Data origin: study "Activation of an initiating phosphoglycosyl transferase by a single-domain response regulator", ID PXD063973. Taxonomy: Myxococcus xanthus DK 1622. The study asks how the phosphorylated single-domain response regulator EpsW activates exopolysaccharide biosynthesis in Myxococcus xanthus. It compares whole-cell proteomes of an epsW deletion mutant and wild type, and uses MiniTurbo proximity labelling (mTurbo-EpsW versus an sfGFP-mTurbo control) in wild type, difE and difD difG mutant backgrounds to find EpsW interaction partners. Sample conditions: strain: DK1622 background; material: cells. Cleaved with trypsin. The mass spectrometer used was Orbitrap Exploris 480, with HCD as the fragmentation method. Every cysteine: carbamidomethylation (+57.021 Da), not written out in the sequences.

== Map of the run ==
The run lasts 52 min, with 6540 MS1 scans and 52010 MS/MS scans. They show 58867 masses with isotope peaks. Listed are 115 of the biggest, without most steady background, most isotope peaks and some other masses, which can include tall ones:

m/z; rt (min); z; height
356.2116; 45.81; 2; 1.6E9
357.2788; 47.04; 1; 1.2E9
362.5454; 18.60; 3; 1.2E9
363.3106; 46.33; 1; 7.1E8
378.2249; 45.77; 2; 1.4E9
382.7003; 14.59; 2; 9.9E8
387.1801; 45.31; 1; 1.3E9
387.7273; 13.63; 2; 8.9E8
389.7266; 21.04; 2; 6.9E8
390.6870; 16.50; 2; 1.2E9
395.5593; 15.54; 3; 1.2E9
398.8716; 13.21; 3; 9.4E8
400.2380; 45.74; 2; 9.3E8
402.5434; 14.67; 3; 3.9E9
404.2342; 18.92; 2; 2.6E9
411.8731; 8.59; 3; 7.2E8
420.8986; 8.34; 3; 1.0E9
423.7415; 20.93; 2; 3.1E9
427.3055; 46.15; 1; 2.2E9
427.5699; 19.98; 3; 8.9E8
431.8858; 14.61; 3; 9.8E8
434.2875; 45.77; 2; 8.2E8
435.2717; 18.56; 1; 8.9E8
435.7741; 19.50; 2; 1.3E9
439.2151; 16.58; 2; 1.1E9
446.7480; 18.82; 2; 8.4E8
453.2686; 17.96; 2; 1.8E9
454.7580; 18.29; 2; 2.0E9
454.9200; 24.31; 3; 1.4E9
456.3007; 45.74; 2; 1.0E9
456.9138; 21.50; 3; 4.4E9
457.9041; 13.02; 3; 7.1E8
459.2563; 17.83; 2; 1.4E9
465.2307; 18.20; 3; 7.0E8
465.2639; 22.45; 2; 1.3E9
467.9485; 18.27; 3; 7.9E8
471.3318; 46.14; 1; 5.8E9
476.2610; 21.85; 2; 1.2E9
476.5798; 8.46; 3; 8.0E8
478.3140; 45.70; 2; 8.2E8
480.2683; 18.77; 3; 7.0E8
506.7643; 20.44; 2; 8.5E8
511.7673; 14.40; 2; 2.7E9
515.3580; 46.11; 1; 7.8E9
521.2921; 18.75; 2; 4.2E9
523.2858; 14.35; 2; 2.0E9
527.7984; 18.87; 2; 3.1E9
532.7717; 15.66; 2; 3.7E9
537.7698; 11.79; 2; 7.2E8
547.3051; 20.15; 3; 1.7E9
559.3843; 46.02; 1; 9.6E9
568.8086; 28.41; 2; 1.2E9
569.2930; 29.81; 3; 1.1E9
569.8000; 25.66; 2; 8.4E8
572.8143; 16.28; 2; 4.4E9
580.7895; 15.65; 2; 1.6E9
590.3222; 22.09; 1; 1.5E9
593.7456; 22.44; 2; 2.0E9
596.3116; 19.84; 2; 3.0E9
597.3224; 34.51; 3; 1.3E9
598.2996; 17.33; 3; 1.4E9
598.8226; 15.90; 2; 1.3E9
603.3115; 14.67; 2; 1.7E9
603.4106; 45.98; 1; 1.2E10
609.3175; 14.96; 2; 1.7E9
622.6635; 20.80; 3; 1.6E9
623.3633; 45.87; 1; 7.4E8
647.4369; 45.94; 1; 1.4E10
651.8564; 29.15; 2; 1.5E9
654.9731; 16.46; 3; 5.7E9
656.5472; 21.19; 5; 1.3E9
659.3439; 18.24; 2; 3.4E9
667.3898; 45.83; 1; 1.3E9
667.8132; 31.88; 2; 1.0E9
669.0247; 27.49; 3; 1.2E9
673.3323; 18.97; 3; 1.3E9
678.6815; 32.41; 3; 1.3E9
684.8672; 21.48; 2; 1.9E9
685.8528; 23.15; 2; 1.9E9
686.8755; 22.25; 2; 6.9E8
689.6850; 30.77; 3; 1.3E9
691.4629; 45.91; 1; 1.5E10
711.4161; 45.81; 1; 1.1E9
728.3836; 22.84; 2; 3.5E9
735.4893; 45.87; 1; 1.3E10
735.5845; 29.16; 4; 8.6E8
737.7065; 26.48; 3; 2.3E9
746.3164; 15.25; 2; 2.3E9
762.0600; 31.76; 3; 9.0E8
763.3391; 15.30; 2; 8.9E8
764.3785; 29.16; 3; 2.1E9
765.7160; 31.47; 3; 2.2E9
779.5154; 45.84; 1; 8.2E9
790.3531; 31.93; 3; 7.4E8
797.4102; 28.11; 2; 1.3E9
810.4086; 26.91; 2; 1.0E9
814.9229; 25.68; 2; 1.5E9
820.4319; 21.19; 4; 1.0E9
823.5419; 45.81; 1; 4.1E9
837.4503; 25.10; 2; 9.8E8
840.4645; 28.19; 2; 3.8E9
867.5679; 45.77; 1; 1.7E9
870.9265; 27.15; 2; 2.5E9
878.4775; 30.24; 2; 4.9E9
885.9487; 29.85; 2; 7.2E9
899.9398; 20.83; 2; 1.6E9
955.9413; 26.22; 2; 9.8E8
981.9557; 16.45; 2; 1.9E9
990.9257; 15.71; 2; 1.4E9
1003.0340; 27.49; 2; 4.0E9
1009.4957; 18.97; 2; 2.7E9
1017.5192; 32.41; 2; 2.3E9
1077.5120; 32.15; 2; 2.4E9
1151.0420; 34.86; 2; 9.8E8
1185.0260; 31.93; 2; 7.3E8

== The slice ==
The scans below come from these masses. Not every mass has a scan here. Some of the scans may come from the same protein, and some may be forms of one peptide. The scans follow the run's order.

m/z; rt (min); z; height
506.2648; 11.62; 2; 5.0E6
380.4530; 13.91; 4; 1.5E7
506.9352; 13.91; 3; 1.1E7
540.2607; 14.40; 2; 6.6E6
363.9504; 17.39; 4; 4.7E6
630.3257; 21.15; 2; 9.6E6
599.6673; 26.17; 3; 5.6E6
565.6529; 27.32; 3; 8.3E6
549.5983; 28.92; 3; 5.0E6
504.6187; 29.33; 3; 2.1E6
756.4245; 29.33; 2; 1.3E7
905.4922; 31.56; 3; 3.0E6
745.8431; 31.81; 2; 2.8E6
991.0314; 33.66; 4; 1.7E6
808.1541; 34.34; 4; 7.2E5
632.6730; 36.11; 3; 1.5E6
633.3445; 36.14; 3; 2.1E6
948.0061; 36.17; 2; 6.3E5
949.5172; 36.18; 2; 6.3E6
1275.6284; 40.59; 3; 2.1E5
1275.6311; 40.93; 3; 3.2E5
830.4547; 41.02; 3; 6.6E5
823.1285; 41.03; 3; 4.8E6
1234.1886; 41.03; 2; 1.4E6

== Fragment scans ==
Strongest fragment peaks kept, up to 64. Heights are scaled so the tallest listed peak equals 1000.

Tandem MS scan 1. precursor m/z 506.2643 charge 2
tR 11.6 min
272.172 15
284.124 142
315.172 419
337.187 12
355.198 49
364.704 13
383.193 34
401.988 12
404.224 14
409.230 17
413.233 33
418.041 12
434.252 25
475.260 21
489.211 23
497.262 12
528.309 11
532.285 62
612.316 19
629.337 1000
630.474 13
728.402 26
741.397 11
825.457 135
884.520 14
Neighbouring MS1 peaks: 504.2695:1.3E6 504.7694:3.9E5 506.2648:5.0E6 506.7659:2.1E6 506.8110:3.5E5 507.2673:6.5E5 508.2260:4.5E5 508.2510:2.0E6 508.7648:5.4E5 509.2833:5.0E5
Peak annotations: 284.124 -> b3; 315.172 -> y7²⁺; 355.198 -> a4; 364.704 -> y8²⁺; 383.193 -> b4; 404.224 -> y4; 413.233 -> y9²⁺; 475.260 -> y5; 497.262 -> prec-H2O²⁺; 532.285 -> y6; 612.316 -> y7-NH3; 629.337 -> y7; 728.402 -> y8; 825.457 -> y9
Best match: GEPVPGAATGR (very strong)
Protein: Polyketide synthase (MXAN_4528, Q1D3S7)

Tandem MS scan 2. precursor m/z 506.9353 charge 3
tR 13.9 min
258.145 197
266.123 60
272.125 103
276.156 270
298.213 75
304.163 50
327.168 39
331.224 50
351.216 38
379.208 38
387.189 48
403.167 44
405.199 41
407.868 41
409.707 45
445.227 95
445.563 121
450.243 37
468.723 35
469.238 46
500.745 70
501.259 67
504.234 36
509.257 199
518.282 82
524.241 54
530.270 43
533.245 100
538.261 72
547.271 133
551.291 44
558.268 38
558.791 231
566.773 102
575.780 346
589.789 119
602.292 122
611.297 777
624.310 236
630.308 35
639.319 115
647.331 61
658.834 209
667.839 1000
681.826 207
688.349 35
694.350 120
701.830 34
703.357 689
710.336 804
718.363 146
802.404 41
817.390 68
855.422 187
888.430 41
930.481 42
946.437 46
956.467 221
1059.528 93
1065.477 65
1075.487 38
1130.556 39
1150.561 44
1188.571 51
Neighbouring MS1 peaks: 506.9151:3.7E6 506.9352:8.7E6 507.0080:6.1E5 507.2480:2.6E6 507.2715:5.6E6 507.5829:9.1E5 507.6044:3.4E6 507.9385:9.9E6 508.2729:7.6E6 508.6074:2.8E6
Peak annotations: 258.145 -> y2-H2O; 266.123 -> internal AGH; 276.156 -> y2; 298.213 -> b3; 379.208 -> internal LAGH; 387.189 -> y3-H2O; 405.199 -> y3; 407.868 -> y11³⁺; 445.563 -> y12³⁺; 469.238 -> y13³⁺; 501.259 -> b10²⁺; 518.282 -> y4; 538.261 -> y9-H2O²⁺; 547.271 -> y9²⁺; 566.773 -> y10-H2O²⁺; 575.780 -> y10²⁺; 602.292 -> y11-H2O²⁺; 611.297 -> y11²⁺; 647.331 -> y5; 658.834 -> y12-H2O²⁺; 667.839 -> y12²⁺; 694.350 -> y13-H2O²⁺; 703.357 -> y13²⁺; 718.363 -> y6; 855.422 -> y7; 956.467 -> y8; 1150.561 -> y10
Best match: LALAGHTHAELEEK (very strong)
Protein: Polyketide synthase (MXAN_4528, Q1D3S7)

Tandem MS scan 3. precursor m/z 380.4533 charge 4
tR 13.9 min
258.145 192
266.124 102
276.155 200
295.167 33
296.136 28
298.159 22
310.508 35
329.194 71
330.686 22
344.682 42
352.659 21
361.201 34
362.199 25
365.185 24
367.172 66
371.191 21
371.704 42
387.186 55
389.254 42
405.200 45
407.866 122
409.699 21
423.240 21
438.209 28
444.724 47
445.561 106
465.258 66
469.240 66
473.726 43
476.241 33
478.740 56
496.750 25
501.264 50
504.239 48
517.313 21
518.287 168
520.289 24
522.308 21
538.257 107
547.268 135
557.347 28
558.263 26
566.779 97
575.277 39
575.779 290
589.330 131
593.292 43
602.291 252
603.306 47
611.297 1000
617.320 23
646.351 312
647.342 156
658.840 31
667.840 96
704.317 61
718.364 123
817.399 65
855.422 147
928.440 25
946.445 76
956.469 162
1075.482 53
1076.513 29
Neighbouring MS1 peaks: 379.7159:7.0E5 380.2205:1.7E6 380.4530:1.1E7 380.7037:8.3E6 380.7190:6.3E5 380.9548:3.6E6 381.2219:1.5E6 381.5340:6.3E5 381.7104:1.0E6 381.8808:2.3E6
The same neutral mass as scan 2, at another charge and at about the same time. Shared peaks include scan 2's y8, y9²⁺, y10²⁺, y11²⁺, y11³⁺, y12²⁺, y12³⁺ and y13³⁺.
Peak annotations: 258.145 -> y2-H2O; 266.124 -> internal AGH; 276.155 -> y2; 296.136 -> internal GHT; 365.185 -> y9³⁺; 367.172 -> internal AGHT; 387.186 -> y3-H2O; 405.200 -> y3; 407.866 -> y11³⁺; 445.561 -> y12³⁺; 469.240 -> y13³⁺; 478.740 -> y8²⁺; 501.264 -> b10²⁺; 518.287 -> y4; 538.257 -> y9-H2O²⁺; 547.268 -> y9²⁺; 566.779 -> y10-H2O²⁺; 575.779 -> y10²⁺; 602.291 -> y11-H2O²⁺; 611.297 -> y11²⁺; 658.840 -> y12-H2O²⁺; 667.840 -> y12²⁺; 718.364 -> y6; 855.422 -> y7; 956.469 -> y8; 1076.513 -> y9-NH3
Best match: LALAGHTHAELEEK (very strong)
Protein: Polyketide synthase (MXAN_4528, Q1D3S7)

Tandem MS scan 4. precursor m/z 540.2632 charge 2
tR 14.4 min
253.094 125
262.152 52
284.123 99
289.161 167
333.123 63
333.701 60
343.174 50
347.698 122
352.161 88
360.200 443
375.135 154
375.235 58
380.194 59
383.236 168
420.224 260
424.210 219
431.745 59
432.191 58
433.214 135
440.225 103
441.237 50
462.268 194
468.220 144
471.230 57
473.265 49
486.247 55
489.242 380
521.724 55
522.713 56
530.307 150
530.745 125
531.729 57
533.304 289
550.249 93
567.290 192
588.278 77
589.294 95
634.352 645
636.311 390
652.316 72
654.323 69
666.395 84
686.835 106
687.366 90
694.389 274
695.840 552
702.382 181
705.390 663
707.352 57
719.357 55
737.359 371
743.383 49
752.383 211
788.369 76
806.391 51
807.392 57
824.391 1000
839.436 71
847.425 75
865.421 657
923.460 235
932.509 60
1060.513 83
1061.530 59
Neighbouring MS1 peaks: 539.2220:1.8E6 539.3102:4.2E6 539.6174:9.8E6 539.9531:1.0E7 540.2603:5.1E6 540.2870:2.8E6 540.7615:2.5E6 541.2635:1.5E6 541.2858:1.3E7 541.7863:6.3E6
Peak annotations: 262.152 -> y2; 333.123 -> internal CAT; 375.135 -> b3; 375.235 -> y3; 424.210 -> y8-H2O²⁺; 432.191 -> internal VCAT; 433.214 -> y8²⁺; 462.268 -> y4; 533.304 -> y5; 634.352 -> y6; 705.390 -> y7; 865.421 -> y8
Best match: DVCATASLSR (very strong)
Protein: Polyketide synthase (MXAN_4528, Q1D3S7)
Apparently also in the isolation window: LLSKDHVSTFEAGGR (3+, m/z 539.62): 289.161 -> y3; 360.200 -> y4; 489.242 -> y5; 636.311 -> y6; 694.389 -> b6; 737.359 -> y7; 824.391 -> y8; 923.460 -> y9; 1060.513 -> y10

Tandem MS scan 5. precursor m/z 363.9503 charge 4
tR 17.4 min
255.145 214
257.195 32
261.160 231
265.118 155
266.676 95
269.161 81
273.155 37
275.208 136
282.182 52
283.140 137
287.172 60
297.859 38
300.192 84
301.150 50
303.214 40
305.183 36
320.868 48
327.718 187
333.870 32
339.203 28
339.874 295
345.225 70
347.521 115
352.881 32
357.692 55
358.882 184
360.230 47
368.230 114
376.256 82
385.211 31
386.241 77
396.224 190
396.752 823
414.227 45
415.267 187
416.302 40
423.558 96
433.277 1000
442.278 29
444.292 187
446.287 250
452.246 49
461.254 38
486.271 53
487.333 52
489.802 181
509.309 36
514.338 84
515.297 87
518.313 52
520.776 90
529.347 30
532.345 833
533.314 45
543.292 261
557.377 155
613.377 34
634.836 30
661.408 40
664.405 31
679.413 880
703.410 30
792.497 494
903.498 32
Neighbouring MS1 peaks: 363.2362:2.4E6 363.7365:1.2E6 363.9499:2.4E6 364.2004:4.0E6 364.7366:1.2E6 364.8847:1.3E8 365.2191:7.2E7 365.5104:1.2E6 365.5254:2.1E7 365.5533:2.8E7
Peak annotations: 303.214 -> y2; 347.521 -> y9³⁺; 385.211 -> y10³⁺; 416.302 -> y3; 423.558 -> y11³⁺; 452.246 -> y8²⁺; 461.254 -> y12³⁺; 487.333 -> y4; 520.776 -> y9²⁺; 634.836 -> y11²⁺; 703.410 -> y6; 903.498 -> y8
Best match: ALDLHAESEALKR (strong)
Protein: Polyketide synthase (MXAN_4528, Q1D3S7)

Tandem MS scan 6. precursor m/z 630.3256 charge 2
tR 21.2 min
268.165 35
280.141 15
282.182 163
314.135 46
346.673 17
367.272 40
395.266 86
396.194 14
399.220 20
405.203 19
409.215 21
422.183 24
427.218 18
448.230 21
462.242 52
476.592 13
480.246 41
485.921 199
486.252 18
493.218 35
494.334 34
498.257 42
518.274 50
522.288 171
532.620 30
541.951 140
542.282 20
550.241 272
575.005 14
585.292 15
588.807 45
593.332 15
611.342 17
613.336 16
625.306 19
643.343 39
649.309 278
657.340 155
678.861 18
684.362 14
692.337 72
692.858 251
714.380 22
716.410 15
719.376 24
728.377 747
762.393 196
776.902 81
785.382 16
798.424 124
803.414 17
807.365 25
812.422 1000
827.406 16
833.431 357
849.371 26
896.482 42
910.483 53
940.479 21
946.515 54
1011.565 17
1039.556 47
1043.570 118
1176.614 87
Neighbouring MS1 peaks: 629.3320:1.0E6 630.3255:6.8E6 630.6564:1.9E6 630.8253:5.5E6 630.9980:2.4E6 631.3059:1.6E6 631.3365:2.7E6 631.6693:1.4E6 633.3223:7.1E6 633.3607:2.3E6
Peak annotations: 282.182 -> internal PIA; 314.135 -> b3; 395.266 -> internal PIAI; 422.183 -> y3; 427.218 -> b4; 480.246 -> b5-H2O; 493.218 -> y4; 494.334 -> internal PIAIV; 498.257 -> b5; 522.288 -> y10²⁺; 550.241 -> y5; 593.332 -> b6-H2O; 611.342 -> b6; 649.309 -> y6; 762.393 -> y7; 833.431 -> y8; 946.515 -> y9; 1043.570 -> y10
Best match: SEPIAIVGASCR (very strong)
Protein: Polyketide synthase (MXAN_4528, Q1D3S7)

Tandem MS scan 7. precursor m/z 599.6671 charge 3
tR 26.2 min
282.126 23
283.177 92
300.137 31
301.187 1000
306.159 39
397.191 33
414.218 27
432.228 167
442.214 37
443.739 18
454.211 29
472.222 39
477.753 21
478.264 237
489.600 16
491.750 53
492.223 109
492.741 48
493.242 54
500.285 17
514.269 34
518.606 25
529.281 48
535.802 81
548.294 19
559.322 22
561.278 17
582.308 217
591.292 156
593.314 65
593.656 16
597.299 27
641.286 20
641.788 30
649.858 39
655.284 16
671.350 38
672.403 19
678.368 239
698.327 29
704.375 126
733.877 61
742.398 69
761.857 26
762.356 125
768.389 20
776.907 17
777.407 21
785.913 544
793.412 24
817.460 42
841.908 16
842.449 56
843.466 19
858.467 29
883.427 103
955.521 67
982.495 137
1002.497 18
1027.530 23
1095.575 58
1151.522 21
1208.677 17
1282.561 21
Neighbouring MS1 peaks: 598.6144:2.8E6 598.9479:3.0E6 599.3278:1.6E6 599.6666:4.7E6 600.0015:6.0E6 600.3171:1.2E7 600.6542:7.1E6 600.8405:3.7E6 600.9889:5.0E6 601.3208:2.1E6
Peak annotations: 443.739 -> y7²⁺; 500.285 -> y8²⁺; 535.802 -> y9²⁺; 593.314 -> y10²⁺; 649.858 -> y11²⁺; 678.368 -> y12²⁺; 733.877 -> y13-NH3²⁺; 742.398 -> y13²⁺; 776.907 -> y14-H2O²⁺; 777.407 -> y14-NH3²⁺; 785.913 -> y14²⁺; 842.449 -> y15²⁺
Best match: LLSQGLDAITEVPRER (very strong)
Protein: Polyketide synthase (MXAN_4528, Q1D3S7)
Apparently also in the isolation window: SALRQDPDVILVGEMR (3+, m/z 600.32): 306.159 -> y2; 492.223 -> y4; 591.292 -> y5; 671.350 -> b6; 704.375 -> y6; 817.460 -> y7; 883.427 -> b8; 982.495 -> b9; 1095.575 -> b10

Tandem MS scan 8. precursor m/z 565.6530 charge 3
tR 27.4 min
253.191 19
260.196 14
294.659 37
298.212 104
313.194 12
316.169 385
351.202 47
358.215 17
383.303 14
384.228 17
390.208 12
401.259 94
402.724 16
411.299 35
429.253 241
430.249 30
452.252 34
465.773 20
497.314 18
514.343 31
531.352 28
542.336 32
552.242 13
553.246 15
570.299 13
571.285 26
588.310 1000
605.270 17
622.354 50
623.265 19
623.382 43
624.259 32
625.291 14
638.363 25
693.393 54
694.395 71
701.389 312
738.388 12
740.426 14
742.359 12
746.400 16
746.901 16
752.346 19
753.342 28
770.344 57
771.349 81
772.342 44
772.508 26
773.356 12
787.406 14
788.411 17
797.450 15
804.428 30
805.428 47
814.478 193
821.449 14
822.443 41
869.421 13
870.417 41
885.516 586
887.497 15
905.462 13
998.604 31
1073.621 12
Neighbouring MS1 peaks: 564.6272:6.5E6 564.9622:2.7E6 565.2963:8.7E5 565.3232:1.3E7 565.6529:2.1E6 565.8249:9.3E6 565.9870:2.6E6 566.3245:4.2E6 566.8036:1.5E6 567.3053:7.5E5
Peak annotations: 260.196 -> y2; 531.352 -> y5; 740.426 -> y15²⁺; 797.450 -> y16²⁺; 905.462 -> b9-H2O; 1073.621 -> y11
Best match: TNVGHLEATAGLTGILK (strong)
Protein: Polyketide synthase (MXAN_4528, Q1D3S7)

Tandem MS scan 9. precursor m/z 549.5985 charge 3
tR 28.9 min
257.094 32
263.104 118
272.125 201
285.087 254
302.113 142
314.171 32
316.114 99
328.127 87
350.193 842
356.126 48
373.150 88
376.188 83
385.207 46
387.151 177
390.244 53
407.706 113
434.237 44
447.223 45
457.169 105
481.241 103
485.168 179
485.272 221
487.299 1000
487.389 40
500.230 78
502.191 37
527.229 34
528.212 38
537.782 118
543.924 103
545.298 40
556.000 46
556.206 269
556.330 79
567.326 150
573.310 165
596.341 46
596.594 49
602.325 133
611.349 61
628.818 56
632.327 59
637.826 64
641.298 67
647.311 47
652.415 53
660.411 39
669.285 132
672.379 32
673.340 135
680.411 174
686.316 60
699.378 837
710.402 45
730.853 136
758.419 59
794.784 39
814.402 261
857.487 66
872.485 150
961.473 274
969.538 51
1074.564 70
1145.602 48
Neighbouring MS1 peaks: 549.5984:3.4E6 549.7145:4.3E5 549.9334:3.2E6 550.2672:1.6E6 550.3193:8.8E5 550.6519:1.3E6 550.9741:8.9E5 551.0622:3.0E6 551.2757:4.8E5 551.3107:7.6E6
Peak annotations: 263.104 -> internal FD; 272.125 -> internal AEA; 302.113 -> b2; 314.171 -> internal EAL; 316.114 -> internal DAE; 350.193 -> y6²⁺; 373.150 -> b3; 376.188 -> internal LFD; 385.207 -> internal AEAL; 387.151 -> internal DAEA; 390.244 -> y3; 407.706 -> y7²⁺; 447.223 -> internal ALFD; 481.241 -> y8²⁺; 487.299 -> y4; 502.191 -> b4; 537.782 -> y9²⁺; 543.924 -> prec-NH3³⁺; 602.325 -> y5; 628.818 -> y11-H2O²⁺; 637.826 -> y11²⁺; 673.340 -> y12²⁺; 686.316 -> b6; 699.378 -> y6; 730.853 -> y13²⁺; 814.402 -> y7; 961.473 -> y8; 1074.564 -> y9; 1145.602 -> y10
Best match: WDAEALFDPDPSKR (very strong)
Protein: Polyketide synthase (MXAN_4528, Q1D3S7)

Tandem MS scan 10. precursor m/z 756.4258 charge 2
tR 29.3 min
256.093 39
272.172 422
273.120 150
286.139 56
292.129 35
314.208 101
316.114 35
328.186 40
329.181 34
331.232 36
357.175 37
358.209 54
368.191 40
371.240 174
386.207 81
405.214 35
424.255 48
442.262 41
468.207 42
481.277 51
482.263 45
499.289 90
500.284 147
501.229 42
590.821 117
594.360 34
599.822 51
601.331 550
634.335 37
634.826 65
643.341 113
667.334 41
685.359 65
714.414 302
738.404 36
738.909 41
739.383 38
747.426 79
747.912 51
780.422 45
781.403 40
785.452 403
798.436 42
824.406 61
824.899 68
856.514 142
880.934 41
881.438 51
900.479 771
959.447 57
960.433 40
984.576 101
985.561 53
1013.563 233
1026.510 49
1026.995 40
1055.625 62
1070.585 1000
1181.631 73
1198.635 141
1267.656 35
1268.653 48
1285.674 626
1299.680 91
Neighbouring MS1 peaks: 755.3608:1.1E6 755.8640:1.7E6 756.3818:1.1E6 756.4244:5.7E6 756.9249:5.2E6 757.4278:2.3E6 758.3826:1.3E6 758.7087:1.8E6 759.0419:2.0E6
Peak annotations: 272.172 -> y2; 273.120 -> internal SQG; 286.139 -> internal GLD; 314.208 -> b3; 329.181 -> internal LSQ; 357.175 -> internal GLDA; 371.240 -> y3; 386.207 -> internal LSQG; 424.255 -> b4-H2O; 442.262 -> b4; 481.277 -> b5-H2O; 482.263 -> b5-NH3; 499.289 -> b5; 500.284 -> y4; 590.821 -> y11-H2O²⁺; 594.360 -> b6-H2O; 599.822 -> y11²⁺; 601.331 -> y5; 634.335 -> y12-H2O²⁺; 634.826 -> y12-NH3²⁺; 643.341 -> y12²⁺; 714.414 -> y6; 747.426 -> prec-H2O²⁺; 747.912 -> prec-NH3²⁺; 780.422 -> b8-H2O; 781.403 -> b8-NH3; 785.452 -> y7; 798.436 -> b8; 900.479 -> y8; 1013.563 -> y9; 1070.585 -> y10; 1198.635 -> y11; 1267.656 -> y12-H2O; 1268.653 -> y12-NH3; 1285.674 -> y12
Best match: LLSQGLDAITEVPR (very strong)
Protein: Polyketide synthase (MXAN_4528, Q1D3S7)

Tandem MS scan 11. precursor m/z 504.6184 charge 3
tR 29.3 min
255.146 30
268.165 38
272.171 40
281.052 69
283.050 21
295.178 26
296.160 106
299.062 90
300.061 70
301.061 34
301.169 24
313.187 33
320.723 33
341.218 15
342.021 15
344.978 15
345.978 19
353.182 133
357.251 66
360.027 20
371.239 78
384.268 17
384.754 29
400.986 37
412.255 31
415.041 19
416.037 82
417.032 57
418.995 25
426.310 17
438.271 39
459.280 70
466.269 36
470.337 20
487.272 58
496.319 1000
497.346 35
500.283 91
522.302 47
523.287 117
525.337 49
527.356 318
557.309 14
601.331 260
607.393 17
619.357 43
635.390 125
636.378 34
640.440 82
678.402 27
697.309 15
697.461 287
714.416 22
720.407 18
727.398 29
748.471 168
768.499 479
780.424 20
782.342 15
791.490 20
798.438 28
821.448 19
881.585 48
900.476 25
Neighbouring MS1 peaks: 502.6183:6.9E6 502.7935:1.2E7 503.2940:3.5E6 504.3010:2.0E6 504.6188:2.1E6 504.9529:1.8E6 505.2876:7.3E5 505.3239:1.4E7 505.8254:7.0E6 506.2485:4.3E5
Same neutral mass as scan 10, at another charge and at about the same time. Recurring here: scan 10's b8, y2, y3, y4, y5, y6 and y8.
Peak annotations: 255.146 -> y2-NH3; 272.171 -> y2; 301.169 -> y5²⁺; 371.239 -> y3; 500.283 -> y4; 601.331 -> y5; 714.416 -> y6; 727.398 -> b7; 780.424 -> b8-H2O; 798.438 -> b8; 900.476 -> y8
Best match: LLSQGLDAITEVPR (strong)
Protein: Polyketide synthase (MXAN_4528, Q1D3S7)
Apparently also in the isolation window: QLAGLGLLPK (2+, m/z 505.32): 313.187 -> b3; 357.251 -> y3; 470.337 -> y4; 527.356 -> y5; 640.440 -> y6; 697.461 -> y7; 768.499 -> y8; 881.585 -> y9

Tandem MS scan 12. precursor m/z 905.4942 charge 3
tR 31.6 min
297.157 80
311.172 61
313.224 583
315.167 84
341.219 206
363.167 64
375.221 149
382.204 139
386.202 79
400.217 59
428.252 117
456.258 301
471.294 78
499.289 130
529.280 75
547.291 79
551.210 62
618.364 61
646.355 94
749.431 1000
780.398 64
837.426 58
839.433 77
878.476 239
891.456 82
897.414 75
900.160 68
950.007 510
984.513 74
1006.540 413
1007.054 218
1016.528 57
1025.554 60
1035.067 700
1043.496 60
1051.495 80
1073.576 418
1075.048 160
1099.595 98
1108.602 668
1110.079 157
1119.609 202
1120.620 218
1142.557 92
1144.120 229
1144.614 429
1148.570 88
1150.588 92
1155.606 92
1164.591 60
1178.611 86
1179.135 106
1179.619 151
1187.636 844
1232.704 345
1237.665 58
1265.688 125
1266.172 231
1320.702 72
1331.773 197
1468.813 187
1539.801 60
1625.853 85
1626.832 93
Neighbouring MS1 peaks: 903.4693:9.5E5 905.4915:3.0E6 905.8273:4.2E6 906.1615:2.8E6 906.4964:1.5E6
Peak annotations: 313.224 -> a4; 315.167 -> internal AGVS; 341.219 -> b4; 363.167 -> internal SAFG; 375.221 -> y7²⁺; 428.252 -> b5; 456.258 -> y4; 471.294 -> a6; 499.289 -> b6; 618.364 -> a7; 646.355 -> b7; 749.431 -> y7; 878.476 -> y8; 950.007 -> y18²⁺; 1006.540 -> y9; 1035.067 -> y20²⁺; 1099.595 -> y21-H2O²⁺; 1108.602 -> y21²⁺; 1119.609 -> y10; 1120.620 -> y10 isotope; 1144.120 -> y22²⁺; 1144.614 -> y22²⁺ isotope; 1178.611 -> y23-H2O²⁺; 1179.135 -> y23-NH3²⁺; 1187.636 -> y23²⁺; 1232.704 -> y11; 1265.688 -> y25²⁺; 1331.773 -> y12; 1468.813 -> y13
Best match: LAGVSAFGISGTNAHVILQEPPVPSPR (very strong)
Protein: Polyketide synthase (MXAN_4528, Q1D3S7)

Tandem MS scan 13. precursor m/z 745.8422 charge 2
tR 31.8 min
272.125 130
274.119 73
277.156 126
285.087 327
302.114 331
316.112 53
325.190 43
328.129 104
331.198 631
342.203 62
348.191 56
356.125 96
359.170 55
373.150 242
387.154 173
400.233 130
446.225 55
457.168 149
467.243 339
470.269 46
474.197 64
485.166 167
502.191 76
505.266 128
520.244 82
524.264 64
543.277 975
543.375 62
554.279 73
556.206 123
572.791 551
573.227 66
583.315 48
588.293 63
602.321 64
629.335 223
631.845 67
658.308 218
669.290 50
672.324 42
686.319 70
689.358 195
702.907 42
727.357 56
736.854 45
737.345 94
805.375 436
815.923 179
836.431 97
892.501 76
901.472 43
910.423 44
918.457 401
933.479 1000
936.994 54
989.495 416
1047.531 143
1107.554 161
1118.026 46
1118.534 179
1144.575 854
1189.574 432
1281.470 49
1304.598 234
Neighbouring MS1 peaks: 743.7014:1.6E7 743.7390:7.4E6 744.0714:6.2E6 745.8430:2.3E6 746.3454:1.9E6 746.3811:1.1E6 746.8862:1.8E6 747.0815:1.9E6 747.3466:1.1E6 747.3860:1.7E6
Relative to scan 9, the neutral mass is about 156.10 Da lighter. Recurring here: that scan's b2, b3, b4 and b6. Shifted by that mass: scan 9's y4 to 331.198 (y3 here), y5 to 446.225 (y4 here), y6 to 543.277 (y5 here), y7 to 658.308 (y6 here), y8 to 805.375 (y7 here).
Peak annotations: 272.125 -> internal AEA; 274.119 -> a2; 302.114 -> b2; 316.112 -> internal DAE; 331.198 -> y3; 373.150 -> b3; 387.154 -> internal DAEA; 446.225 -> y4; 474.197 -> a4; 502.191 -> b4; 543.277 -> y5; 573.227 -> b5; 658.308 -> y6; 686.319 -> b6; 805.375 -> y7; 918.457 -> y8; 989.495 -> y9; 1118.534 -> y10; 1189.574 -> y11; 1304.598 -> y12
Best match: WDAEALFDPDPSK (very strong)
Protein: Polyketide synthase (MXAN_4528, Q1D3S7)

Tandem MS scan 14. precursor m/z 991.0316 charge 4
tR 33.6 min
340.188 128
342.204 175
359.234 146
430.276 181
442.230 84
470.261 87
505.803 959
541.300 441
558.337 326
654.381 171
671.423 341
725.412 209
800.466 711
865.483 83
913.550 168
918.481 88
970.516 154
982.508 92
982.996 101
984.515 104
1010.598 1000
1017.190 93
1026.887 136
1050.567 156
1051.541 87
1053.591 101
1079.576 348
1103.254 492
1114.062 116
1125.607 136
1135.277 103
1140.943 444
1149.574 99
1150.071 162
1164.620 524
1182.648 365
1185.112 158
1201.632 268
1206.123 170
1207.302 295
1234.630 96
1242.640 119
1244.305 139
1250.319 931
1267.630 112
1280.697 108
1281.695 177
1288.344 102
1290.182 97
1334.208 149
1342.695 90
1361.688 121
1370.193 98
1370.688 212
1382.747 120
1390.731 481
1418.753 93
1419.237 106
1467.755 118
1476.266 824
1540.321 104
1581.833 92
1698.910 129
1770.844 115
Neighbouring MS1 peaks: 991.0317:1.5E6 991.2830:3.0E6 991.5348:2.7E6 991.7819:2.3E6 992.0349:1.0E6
Peak annotations: 340.188 -> internal PIE; 342.204 -> b3; 359.234 -> y3; 430.276 -> y4; 442.230 -> internal IEQA; 470.261 -> b4; 505.803 -> y9²⁺; 541.300 -> b5; 558.337 -> y5; 654.381 -> b6; 671.423 -> y6; 725.412 -> b7; 800.466 -> y7; 865.483 -> b9-H2O; 913.550 -> y8; 918.481 -> y18²⁺; 984.515 -> b30³⁺; 1010.598 -> y9; 1026.887 -> y30³⁺; 1050.567 -> y31³⁺; 1053.591 -> b11; 1079.576 -> y32³⁺; 1103.254 -> y33³⁺; 1125.607 -> y10; 1135.277 -> b34³⁺; 1140.943 -> y34³⁺; 1164.620 -> y35³⁺; 1182.648 -> y11; 1185.112 -> y23²⁺; 1201.632 -> b36³⁺; 1207.302 -> y36³⁺; 1234.630 -> y24²⁺; 1250.319 -> y37³⁺; 1290.182 -> b26²⁺; 1382.747 -> y13; 1390.731 -> y27²⁺; 1418.753 -> b29²⁺; 1467.755 -> b30-NH3²⁺; 1476.266 -> b30²⁺; 1698.910 -> y17
Best match: VIEQALASAGLKPSQVSFVEAHGTGTSLGDPIELQALAR (very strong)
Protein: Polyketide synthase (MXAN_4528, Q1D3S7)

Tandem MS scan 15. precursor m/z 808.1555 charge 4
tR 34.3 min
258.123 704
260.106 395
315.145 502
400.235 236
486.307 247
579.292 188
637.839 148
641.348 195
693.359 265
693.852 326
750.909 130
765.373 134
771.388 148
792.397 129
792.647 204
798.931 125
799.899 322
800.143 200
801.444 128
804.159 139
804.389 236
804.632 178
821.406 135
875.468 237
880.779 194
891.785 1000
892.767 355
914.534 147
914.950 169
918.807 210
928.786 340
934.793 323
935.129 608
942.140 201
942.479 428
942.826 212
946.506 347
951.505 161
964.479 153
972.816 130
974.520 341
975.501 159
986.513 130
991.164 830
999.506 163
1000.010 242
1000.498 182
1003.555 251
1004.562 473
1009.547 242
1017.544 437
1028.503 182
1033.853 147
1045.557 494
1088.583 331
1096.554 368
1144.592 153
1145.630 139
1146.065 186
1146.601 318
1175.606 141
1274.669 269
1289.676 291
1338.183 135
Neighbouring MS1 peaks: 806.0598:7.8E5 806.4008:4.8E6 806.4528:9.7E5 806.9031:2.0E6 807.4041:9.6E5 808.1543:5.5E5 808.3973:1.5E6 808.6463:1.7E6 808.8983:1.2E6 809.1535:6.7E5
Peak annotations: 258.123 -> b2; 315.145 -> b3; 641.348 -> y13²⁺; 891.785 -> y28³⁺; 934.793 -> y29³⁺; 935.129 -> y29³⁺ isotope; 974.520 -> y10; 999.506 -> y21²⁺; 1000.010 -> y21²⁺ isotope; 1028.503 -> b32³⁺; 1045.557 -> y11; 1096.554 -> y23²⁺; 1146.065 -> y24²⁺
Best match: AWGIEPDAVVGHSMGEVAAAHVAGALSLEDAAK (strong)
Protein: Polyketide synthase (MXAN_4528, Q1D3S7)

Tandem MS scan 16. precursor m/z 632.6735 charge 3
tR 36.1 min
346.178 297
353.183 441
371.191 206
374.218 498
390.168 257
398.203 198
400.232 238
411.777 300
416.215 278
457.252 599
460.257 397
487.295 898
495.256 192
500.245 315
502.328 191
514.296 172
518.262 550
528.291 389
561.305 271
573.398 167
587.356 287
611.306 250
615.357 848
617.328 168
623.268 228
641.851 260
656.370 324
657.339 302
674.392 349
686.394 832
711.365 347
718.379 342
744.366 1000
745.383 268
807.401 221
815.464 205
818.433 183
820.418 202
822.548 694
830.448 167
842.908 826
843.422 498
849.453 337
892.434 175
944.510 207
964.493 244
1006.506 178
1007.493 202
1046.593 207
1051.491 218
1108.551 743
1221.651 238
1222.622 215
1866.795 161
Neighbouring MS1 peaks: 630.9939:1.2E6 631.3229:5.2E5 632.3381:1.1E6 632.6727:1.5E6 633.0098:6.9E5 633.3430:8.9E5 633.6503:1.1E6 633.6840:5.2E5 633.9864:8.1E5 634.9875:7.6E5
Peak annotations: 374.218 -> y3; 487.295 -> y4; 561.305 -> b6; 611.306 -> y11²⁺; 615.357 -> y5; 656.370 -> b7-H2O; 674.392 -> b7; 686.394 -> y6; 849.453 -> y7; 964.493 -> y8; 1108.551 -> y10
Best match: SGVFLGIIGSDYAQLQAR selected as M+1 (very strong)
Protein: Polyketide synthase (MXAN_4528, Q1D3S7)

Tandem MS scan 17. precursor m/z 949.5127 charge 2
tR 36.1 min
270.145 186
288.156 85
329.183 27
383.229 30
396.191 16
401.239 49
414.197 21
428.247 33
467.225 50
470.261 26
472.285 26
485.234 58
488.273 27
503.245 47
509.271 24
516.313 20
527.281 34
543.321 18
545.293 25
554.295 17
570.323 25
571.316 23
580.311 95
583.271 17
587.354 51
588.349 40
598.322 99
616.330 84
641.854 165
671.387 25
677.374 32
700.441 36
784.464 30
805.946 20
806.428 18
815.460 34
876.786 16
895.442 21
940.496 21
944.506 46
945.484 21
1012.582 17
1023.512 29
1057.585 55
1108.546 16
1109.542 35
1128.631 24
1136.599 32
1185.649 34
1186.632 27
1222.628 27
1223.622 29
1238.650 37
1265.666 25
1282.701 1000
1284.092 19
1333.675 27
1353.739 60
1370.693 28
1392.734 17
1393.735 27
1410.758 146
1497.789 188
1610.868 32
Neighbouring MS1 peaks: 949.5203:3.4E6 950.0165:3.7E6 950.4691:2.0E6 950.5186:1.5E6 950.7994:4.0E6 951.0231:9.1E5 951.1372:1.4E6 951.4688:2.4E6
Peak annotations: 270.145 -> b3-H2O; 288.156 -> b3; 329.183 -> internal LSGA; 383.229 -> b4-H2O; 401.239 -> b4; 470.261 -> b5-H2O; 488.273 -> b5; 516.313 -> y4; 527.281 -> b6-H2O; 545.293 -> b6; 570.323 -> y5-NH3; 583.271 -> internal PGALED; 587.354 -> y5; 598.322 -> b7-H2O; 616.330 -> b7; 641.854 -> y12²⁺; 677.374 -> y13²⁺; 700.441 -> y6; 805.946 -> y16²⁺; 815.460 -> y7; 944.506 -> y8; 1057.585 -> y9; 1128.631 -> y10; 1185.649 -> y11; 1265.666 -> y12-NH3; 1282.701 -> y12; 1353.739 -> y13; 1392.734 -> y14-H2O; 1393.735 -> y14-NH3; 1410.758 -> y14; 1497.789 -> y15; 1610.868 -> y16
Best match: STVLSGAPGALEDIAQQLK (very strong)
Protein: Polyketide synthase (MXAN_4528, Q1D3S7)
Apparently also in the isolation window: MLVEDLGSTNGTFLNDQEVLQASPLR (3+, m/z 949.81): 472.285 -> y4; 543.321 -> y5; 671.387 -> y6; 784.464 -> y7; 1012.582 -> y9

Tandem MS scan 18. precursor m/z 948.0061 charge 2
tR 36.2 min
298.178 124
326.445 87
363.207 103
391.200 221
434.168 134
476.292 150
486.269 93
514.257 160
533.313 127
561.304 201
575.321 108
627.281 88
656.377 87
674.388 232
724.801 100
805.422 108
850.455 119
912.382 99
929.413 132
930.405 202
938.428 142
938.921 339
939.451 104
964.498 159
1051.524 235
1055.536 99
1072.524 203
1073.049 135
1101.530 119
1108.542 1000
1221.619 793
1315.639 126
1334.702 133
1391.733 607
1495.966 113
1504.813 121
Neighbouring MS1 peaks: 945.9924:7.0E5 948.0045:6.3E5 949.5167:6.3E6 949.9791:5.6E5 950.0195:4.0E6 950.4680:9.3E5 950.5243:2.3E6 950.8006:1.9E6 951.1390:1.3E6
Peak annotations: 391.200 -> b4; 486.269 -> b5-H2O; 533.313 -> a6; 561.304 -> b6; 656.377 -> b7-H2O; 674.388 -> b7; 964.498 -> y8; 1051.524 -> y9; 1108.542 -> y10; 1221.619 -> y11; 1334.702 -> y12; 1391.733 -> y13; 1504.813 -> y14
Best match: SGVFLGIIGSDYAQLQAR (strong)
Protein: Polyketide synthase (MXAN_4528, Q1D3S7)

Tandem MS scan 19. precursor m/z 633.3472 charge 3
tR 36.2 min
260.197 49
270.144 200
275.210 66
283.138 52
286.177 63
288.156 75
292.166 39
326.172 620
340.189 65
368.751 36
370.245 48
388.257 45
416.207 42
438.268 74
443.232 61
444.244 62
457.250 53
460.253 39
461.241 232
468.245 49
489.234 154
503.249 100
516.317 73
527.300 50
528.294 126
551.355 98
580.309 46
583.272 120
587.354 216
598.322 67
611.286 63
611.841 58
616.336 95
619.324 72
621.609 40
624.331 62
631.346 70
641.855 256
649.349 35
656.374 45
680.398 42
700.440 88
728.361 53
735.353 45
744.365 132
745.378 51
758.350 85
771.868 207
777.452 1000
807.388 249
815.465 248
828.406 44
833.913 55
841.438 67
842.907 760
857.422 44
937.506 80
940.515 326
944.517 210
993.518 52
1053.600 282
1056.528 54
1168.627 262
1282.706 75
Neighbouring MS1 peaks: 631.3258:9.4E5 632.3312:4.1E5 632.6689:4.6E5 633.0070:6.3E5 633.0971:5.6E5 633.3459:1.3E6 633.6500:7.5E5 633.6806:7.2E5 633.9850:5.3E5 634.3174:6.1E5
The same neutral mass as scan 17, at another charge and at about the same time. Shared peaks include scan 17's b7, y4, y5, y6, y7, y8, y12 and y12²⁺.
Peak annotations: 260.197 -> y2; 270.144 -> b3-H2O; 288.156 -> b3; 370.245 -> y3-H2O; 388.257 -> y3; 468.245 -> internal PGALE; 516.317 -> y4; 583.272 -> internal PGALED; 587.354 -> y5; 598.322 -> b7-H2O; 616.336 -> b7; 641.855 -> y12²⁺; 700.440 -> y6; 815.465 -> y7; 841.438 -> b10; 944.517 -> y8; 1168.627 -> y11-NH3; 1282.706 -> y12
Best match: STVLSGAPGALEDIAQQLK (very strong)
Protein: Polyketide synthase (MXAN_4528, Q1D3S7)

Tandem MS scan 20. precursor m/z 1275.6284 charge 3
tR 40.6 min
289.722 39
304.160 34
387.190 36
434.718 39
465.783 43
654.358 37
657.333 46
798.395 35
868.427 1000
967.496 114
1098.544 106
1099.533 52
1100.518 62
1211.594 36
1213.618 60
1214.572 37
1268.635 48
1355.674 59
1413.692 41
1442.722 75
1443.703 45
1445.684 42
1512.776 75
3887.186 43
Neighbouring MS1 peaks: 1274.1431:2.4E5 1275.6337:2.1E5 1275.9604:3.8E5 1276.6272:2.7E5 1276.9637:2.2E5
Peak annotations: 304.160 -> y2; 387.190 -> b4; 434.718 -> y8²⁺; 657.333 -> y6; 868.427 -> y8; 967.496 -> y9; 1098.544 -> y10; 1100.518 -> b11; 1213.618 -> b12; 1268.635 -> y12; 1355.674 -> y13; 1413.692 -> b14; 1442.722 -> y14; 1512.776 -> b15
Best match: LSDALAN(+0.98)GDEILSLVAGSAVNQDGASSGLMVPNGPAQER (moderate)
Protein: Polyketide synthase (MXAN_4528, Q1D3S7), if the peptide is right

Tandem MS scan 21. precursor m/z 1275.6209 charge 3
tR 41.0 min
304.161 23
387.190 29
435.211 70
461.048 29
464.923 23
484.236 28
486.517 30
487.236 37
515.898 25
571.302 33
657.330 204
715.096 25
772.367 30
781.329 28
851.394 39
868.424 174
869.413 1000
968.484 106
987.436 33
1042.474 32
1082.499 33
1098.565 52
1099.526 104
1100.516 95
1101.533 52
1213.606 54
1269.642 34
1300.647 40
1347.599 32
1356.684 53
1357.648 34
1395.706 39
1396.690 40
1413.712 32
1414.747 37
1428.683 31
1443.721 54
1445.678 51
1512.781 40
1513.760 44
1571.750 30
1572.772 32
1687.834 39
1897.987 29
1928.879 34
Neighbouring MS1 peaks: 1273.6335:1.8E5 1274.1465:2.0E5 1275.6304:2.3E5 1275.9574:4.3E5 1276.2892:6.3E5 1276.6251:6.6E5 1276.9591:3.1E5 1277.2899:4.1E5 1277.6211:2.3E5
Peak annotations: 304.161 -> y2; 387.190 -> b4; 435.211 -> y8²⁺; 571.302 -> b6; 657.330 -> y6; 772.367 -> y7; 851.394 -> y8-H2O; 869.413 -> y8; 968.484 -> y9; 1082.499 -> b11-NH3; 1099.526 -> b11; 1269.642 -> y12; 1356.684 -> y13; 1395.706 -> b14-NH3; 1571.750 -> y16; 1928.879 -> y19
Best match: LSDALANGDEILSLVAGSAVNQDGASSGLMVPN(+0.98)GPAQER (strong)
Protein: Polyketide synthase (MXAN_4528, Q1D3S7)

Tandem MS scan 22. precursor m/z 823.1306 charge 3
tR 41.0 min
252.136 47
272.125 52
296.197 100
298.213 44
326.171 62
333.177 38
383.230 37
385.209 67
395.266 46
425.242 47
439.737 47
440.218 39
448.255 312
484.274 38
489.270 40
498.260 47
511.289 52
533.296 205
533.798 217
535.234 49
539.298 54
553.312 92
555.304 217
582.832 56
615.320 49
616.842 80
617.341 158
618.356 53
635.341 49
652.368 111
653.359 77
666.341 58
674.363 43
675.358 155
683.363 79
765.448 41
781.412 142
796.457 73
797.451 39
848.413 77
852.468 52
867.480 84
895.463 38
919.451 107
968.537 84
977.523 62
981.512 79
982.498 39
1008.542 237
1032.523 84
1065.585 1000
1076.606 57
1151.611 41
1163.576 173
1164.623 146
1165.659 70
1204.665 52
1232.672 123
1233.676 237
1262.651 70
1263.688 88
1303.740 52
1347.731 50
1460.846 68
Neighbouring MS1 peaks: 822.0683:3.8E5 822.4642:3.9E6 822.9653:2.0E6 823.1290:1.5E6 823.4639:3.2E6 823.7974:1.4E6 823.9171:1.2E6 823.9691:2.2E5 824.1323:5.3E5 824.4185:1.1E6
Peak annotations: 296.197 -> internal PVV; 298.213 -> internal VVV; 326.171 -> internal PDI; 383.230 -> internal PTAL; 395.266 -> internal PVVV; 425.242 -> internal PDIV; 440.218 -> b4; 511.289 -> internal PTALQ; 533.296 -> y9²⁺; 533.798 -> y9²⁺ isotope; 555.304 -> y4; 582.832 -> y10²⁺; 635.341 -> b6-NH3; 652.368 -> b6; 666.341 -> y5-NH3; 683.363 -> y5; 765.448 -> b7; 796.457 -> y6; 867.480 -> y7; 968.537 -> y8; 1008.542 -> b10; 1065.585 -> y9; 1204.665 -> b12; 1303.740 -> b13
Best match: LNPDIVLDGAPVVVPTALQPWPR (very strong)
Protein: Polyketide synthase (MXAN_4528, Q1D3S7)
Apparently also in the isolation window: EAALVMIADAVEASTR (2+, m/z 823.92): 272.125 -> b3; 385.209 -> b4; 484.274 -> b5; 615.320 -> b6; 848.413 -> y8; 919.451 -> y9; 1163.576 -> y11; 1262.651 -> y12

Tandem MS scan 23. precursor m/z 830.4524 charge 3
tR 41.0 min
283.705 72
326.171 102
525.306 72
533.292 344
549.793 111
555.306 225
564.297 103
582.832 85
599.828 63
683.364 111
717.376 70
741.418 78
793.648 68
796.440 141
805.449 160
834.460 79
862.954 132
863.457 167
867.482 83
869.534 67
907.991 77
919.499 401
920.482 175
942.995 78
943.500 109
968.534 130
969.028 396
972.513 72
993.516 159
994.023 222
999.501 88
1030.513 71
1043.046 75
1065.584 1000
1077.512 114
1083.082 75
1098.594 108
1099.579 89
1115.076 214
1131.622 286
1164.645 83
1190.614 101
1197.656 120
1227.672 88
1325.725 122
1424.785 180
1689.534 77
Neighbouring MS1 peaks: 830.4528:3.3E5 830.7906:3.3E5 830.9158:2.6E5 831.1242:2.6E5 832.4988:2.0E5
Relative to scan 22, the neutral mass is about 21.97 Da heavier. Shared peaks include scan 22's y4, y5, y6, y7, y8, y9, y9²⁺ and y10²⁺. Moved by the same mass: scan 22's b10 to 1030.513, b13 to 1325.725.
Peak annotations: 326.171 -> internal PDI; 533.292 -> y9²⁺; 555.306 -> y4; 582.832 -> y10²⁺; 683.364 -> y5; 796.440 -> y6; 862.954 -> y16²⁺; 863.457 -> y16²⁺ isotope; 867.482 -> y7; 919.499 -> y17²⁺; 968.534 -> y8; 969.028 -> y18²⁺; 1030.513 -> b10; 1065.584 -> y9; 1083.082 -> y20²⁺; 1131.622 -> y21²⁺; 1164.645 -> y10; 1325.725 -> b13; 1424.785 -> b14
Best match: LNPDIVLDGAPVVVPTALQPWPR with a sodium ion in place of a proton (+21.982 Da) (unlocalised) (strong)
Protein: Polyketide synthase (MXAN_4528, Q1D3S7)

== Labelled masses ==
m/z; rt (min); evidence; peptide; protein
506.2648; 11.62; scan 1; GEPVPGAATGR; Polyketide synthase (Q1D3S7)
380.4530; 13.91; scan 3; LALAGHTHAELEEK; Polyketide synthase (Q1D3S7)
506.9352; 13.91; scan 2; LALAGHTHAELEEK; Polyketide synthase (Q1D3S7)
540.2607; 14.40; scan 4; DVCATASLSR; Polyketide synthase (Q1D3S7)
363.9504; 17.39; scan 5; ALDLHAESEALKR; Polyketide synthase (Q1D3S7)
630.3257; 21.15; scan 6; SEPIAIVGASCR; Polyketide synthase (Q1D3S7)
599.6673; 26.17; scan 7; LLSQGLDAITEVPRER; Polyketide synthase (Q1D3S7)
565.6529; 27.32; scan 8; TNVGHLEATAGLTGILK; Polyketide synthase (Q1D3S7)
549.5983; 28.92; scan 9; WDAEALFDPDPSKR; Polyketide synthase (Q1D3S7)
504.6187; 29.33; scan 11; LLSQGLDAITEVPR; Polyketide synthase (Q1D3S7)
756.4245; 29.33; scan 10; LLSQGLDAITEVPR; Polyketide synthase (Q1D3S7)
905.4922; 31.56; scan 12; LAGVSAFGISGTNAHVILQEPPVPSPR; Polyketide synthase (Q1D3S7)
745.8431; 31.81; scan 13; WDAEALFDPDPSK; Polyketide synthase (Q1D3S7)
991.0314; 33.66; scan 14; VIEQALASAGLKPSQVSFVEAHGTGTSLGDPIELQALAR; Polyketide synthase (Q1D3S7)
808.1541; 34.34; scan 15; AWGIEPDAVVGHSMGEVAAAHVAGALSLEDAAK; Polyketide synthase (Q1D3S7)
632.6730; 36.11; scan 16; SGVFLGIIGSDYAQLQAR selected as M+1; Polyketide synthase (Q1D3S7)
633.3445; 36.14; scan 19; STVLSGAPGALEDIAQQLK; Polyketide synthase (Q1D3S7)
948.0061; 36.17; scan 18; SGVFLGIIGSDYAQLQAR; Polyketide synthase (Q1D3S7)
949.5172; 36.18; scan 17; STVLSGAPGALEDIAQQLK; Polyketide synthase (Q1D3S7)
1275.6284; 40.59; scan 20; LSDALAN(+0.98)GDEILSLVAGSAVNQDGASSGLMVPNGPAQER (uncertain); Polyketide synthase (Q1D3S7), if the peptide is right
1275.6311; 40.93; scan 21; LSDALANGDEILSLVAGSAVNQDGASSGLMVPN(+0.98)GPAQER; Polyketide synthase (Q1D3S7)
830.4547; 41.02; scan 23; LNPDIVLDGAPVVVPTALQPWPR with a sodium ion in place of a proton (+21.982 Da); the site is not settled; Polyketide synthase (Q1D3S7)
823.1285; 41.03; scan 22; LNPDIVLDGAPVVVPTALQPWPR; Polyketide synthase (Q1D3S7)
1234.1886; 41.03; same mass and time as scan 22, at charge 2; LNPDIVLDGAPVVVPTALQPWPR; Polyketide synthase (Q1D3S7)

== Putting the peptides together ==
- Scans 1, 2, 3, 4, 5, 6, 7, 8, 9, 10, 11, 12, 13, 14, 15, 16, 17, 18, 19, 21, 22 and 23: 17 peptides of Polyketide synthase (MXAN_4528, Q1D3S7). These scans cover residues 21-33, 36-47, 61-90, 152-169, 284-361, 380-396, 415-437, 443-469, 511-520, 527-540, 547-557, 646-678 and 727-745 of its 1857 residues. Scan 20 may belong here too.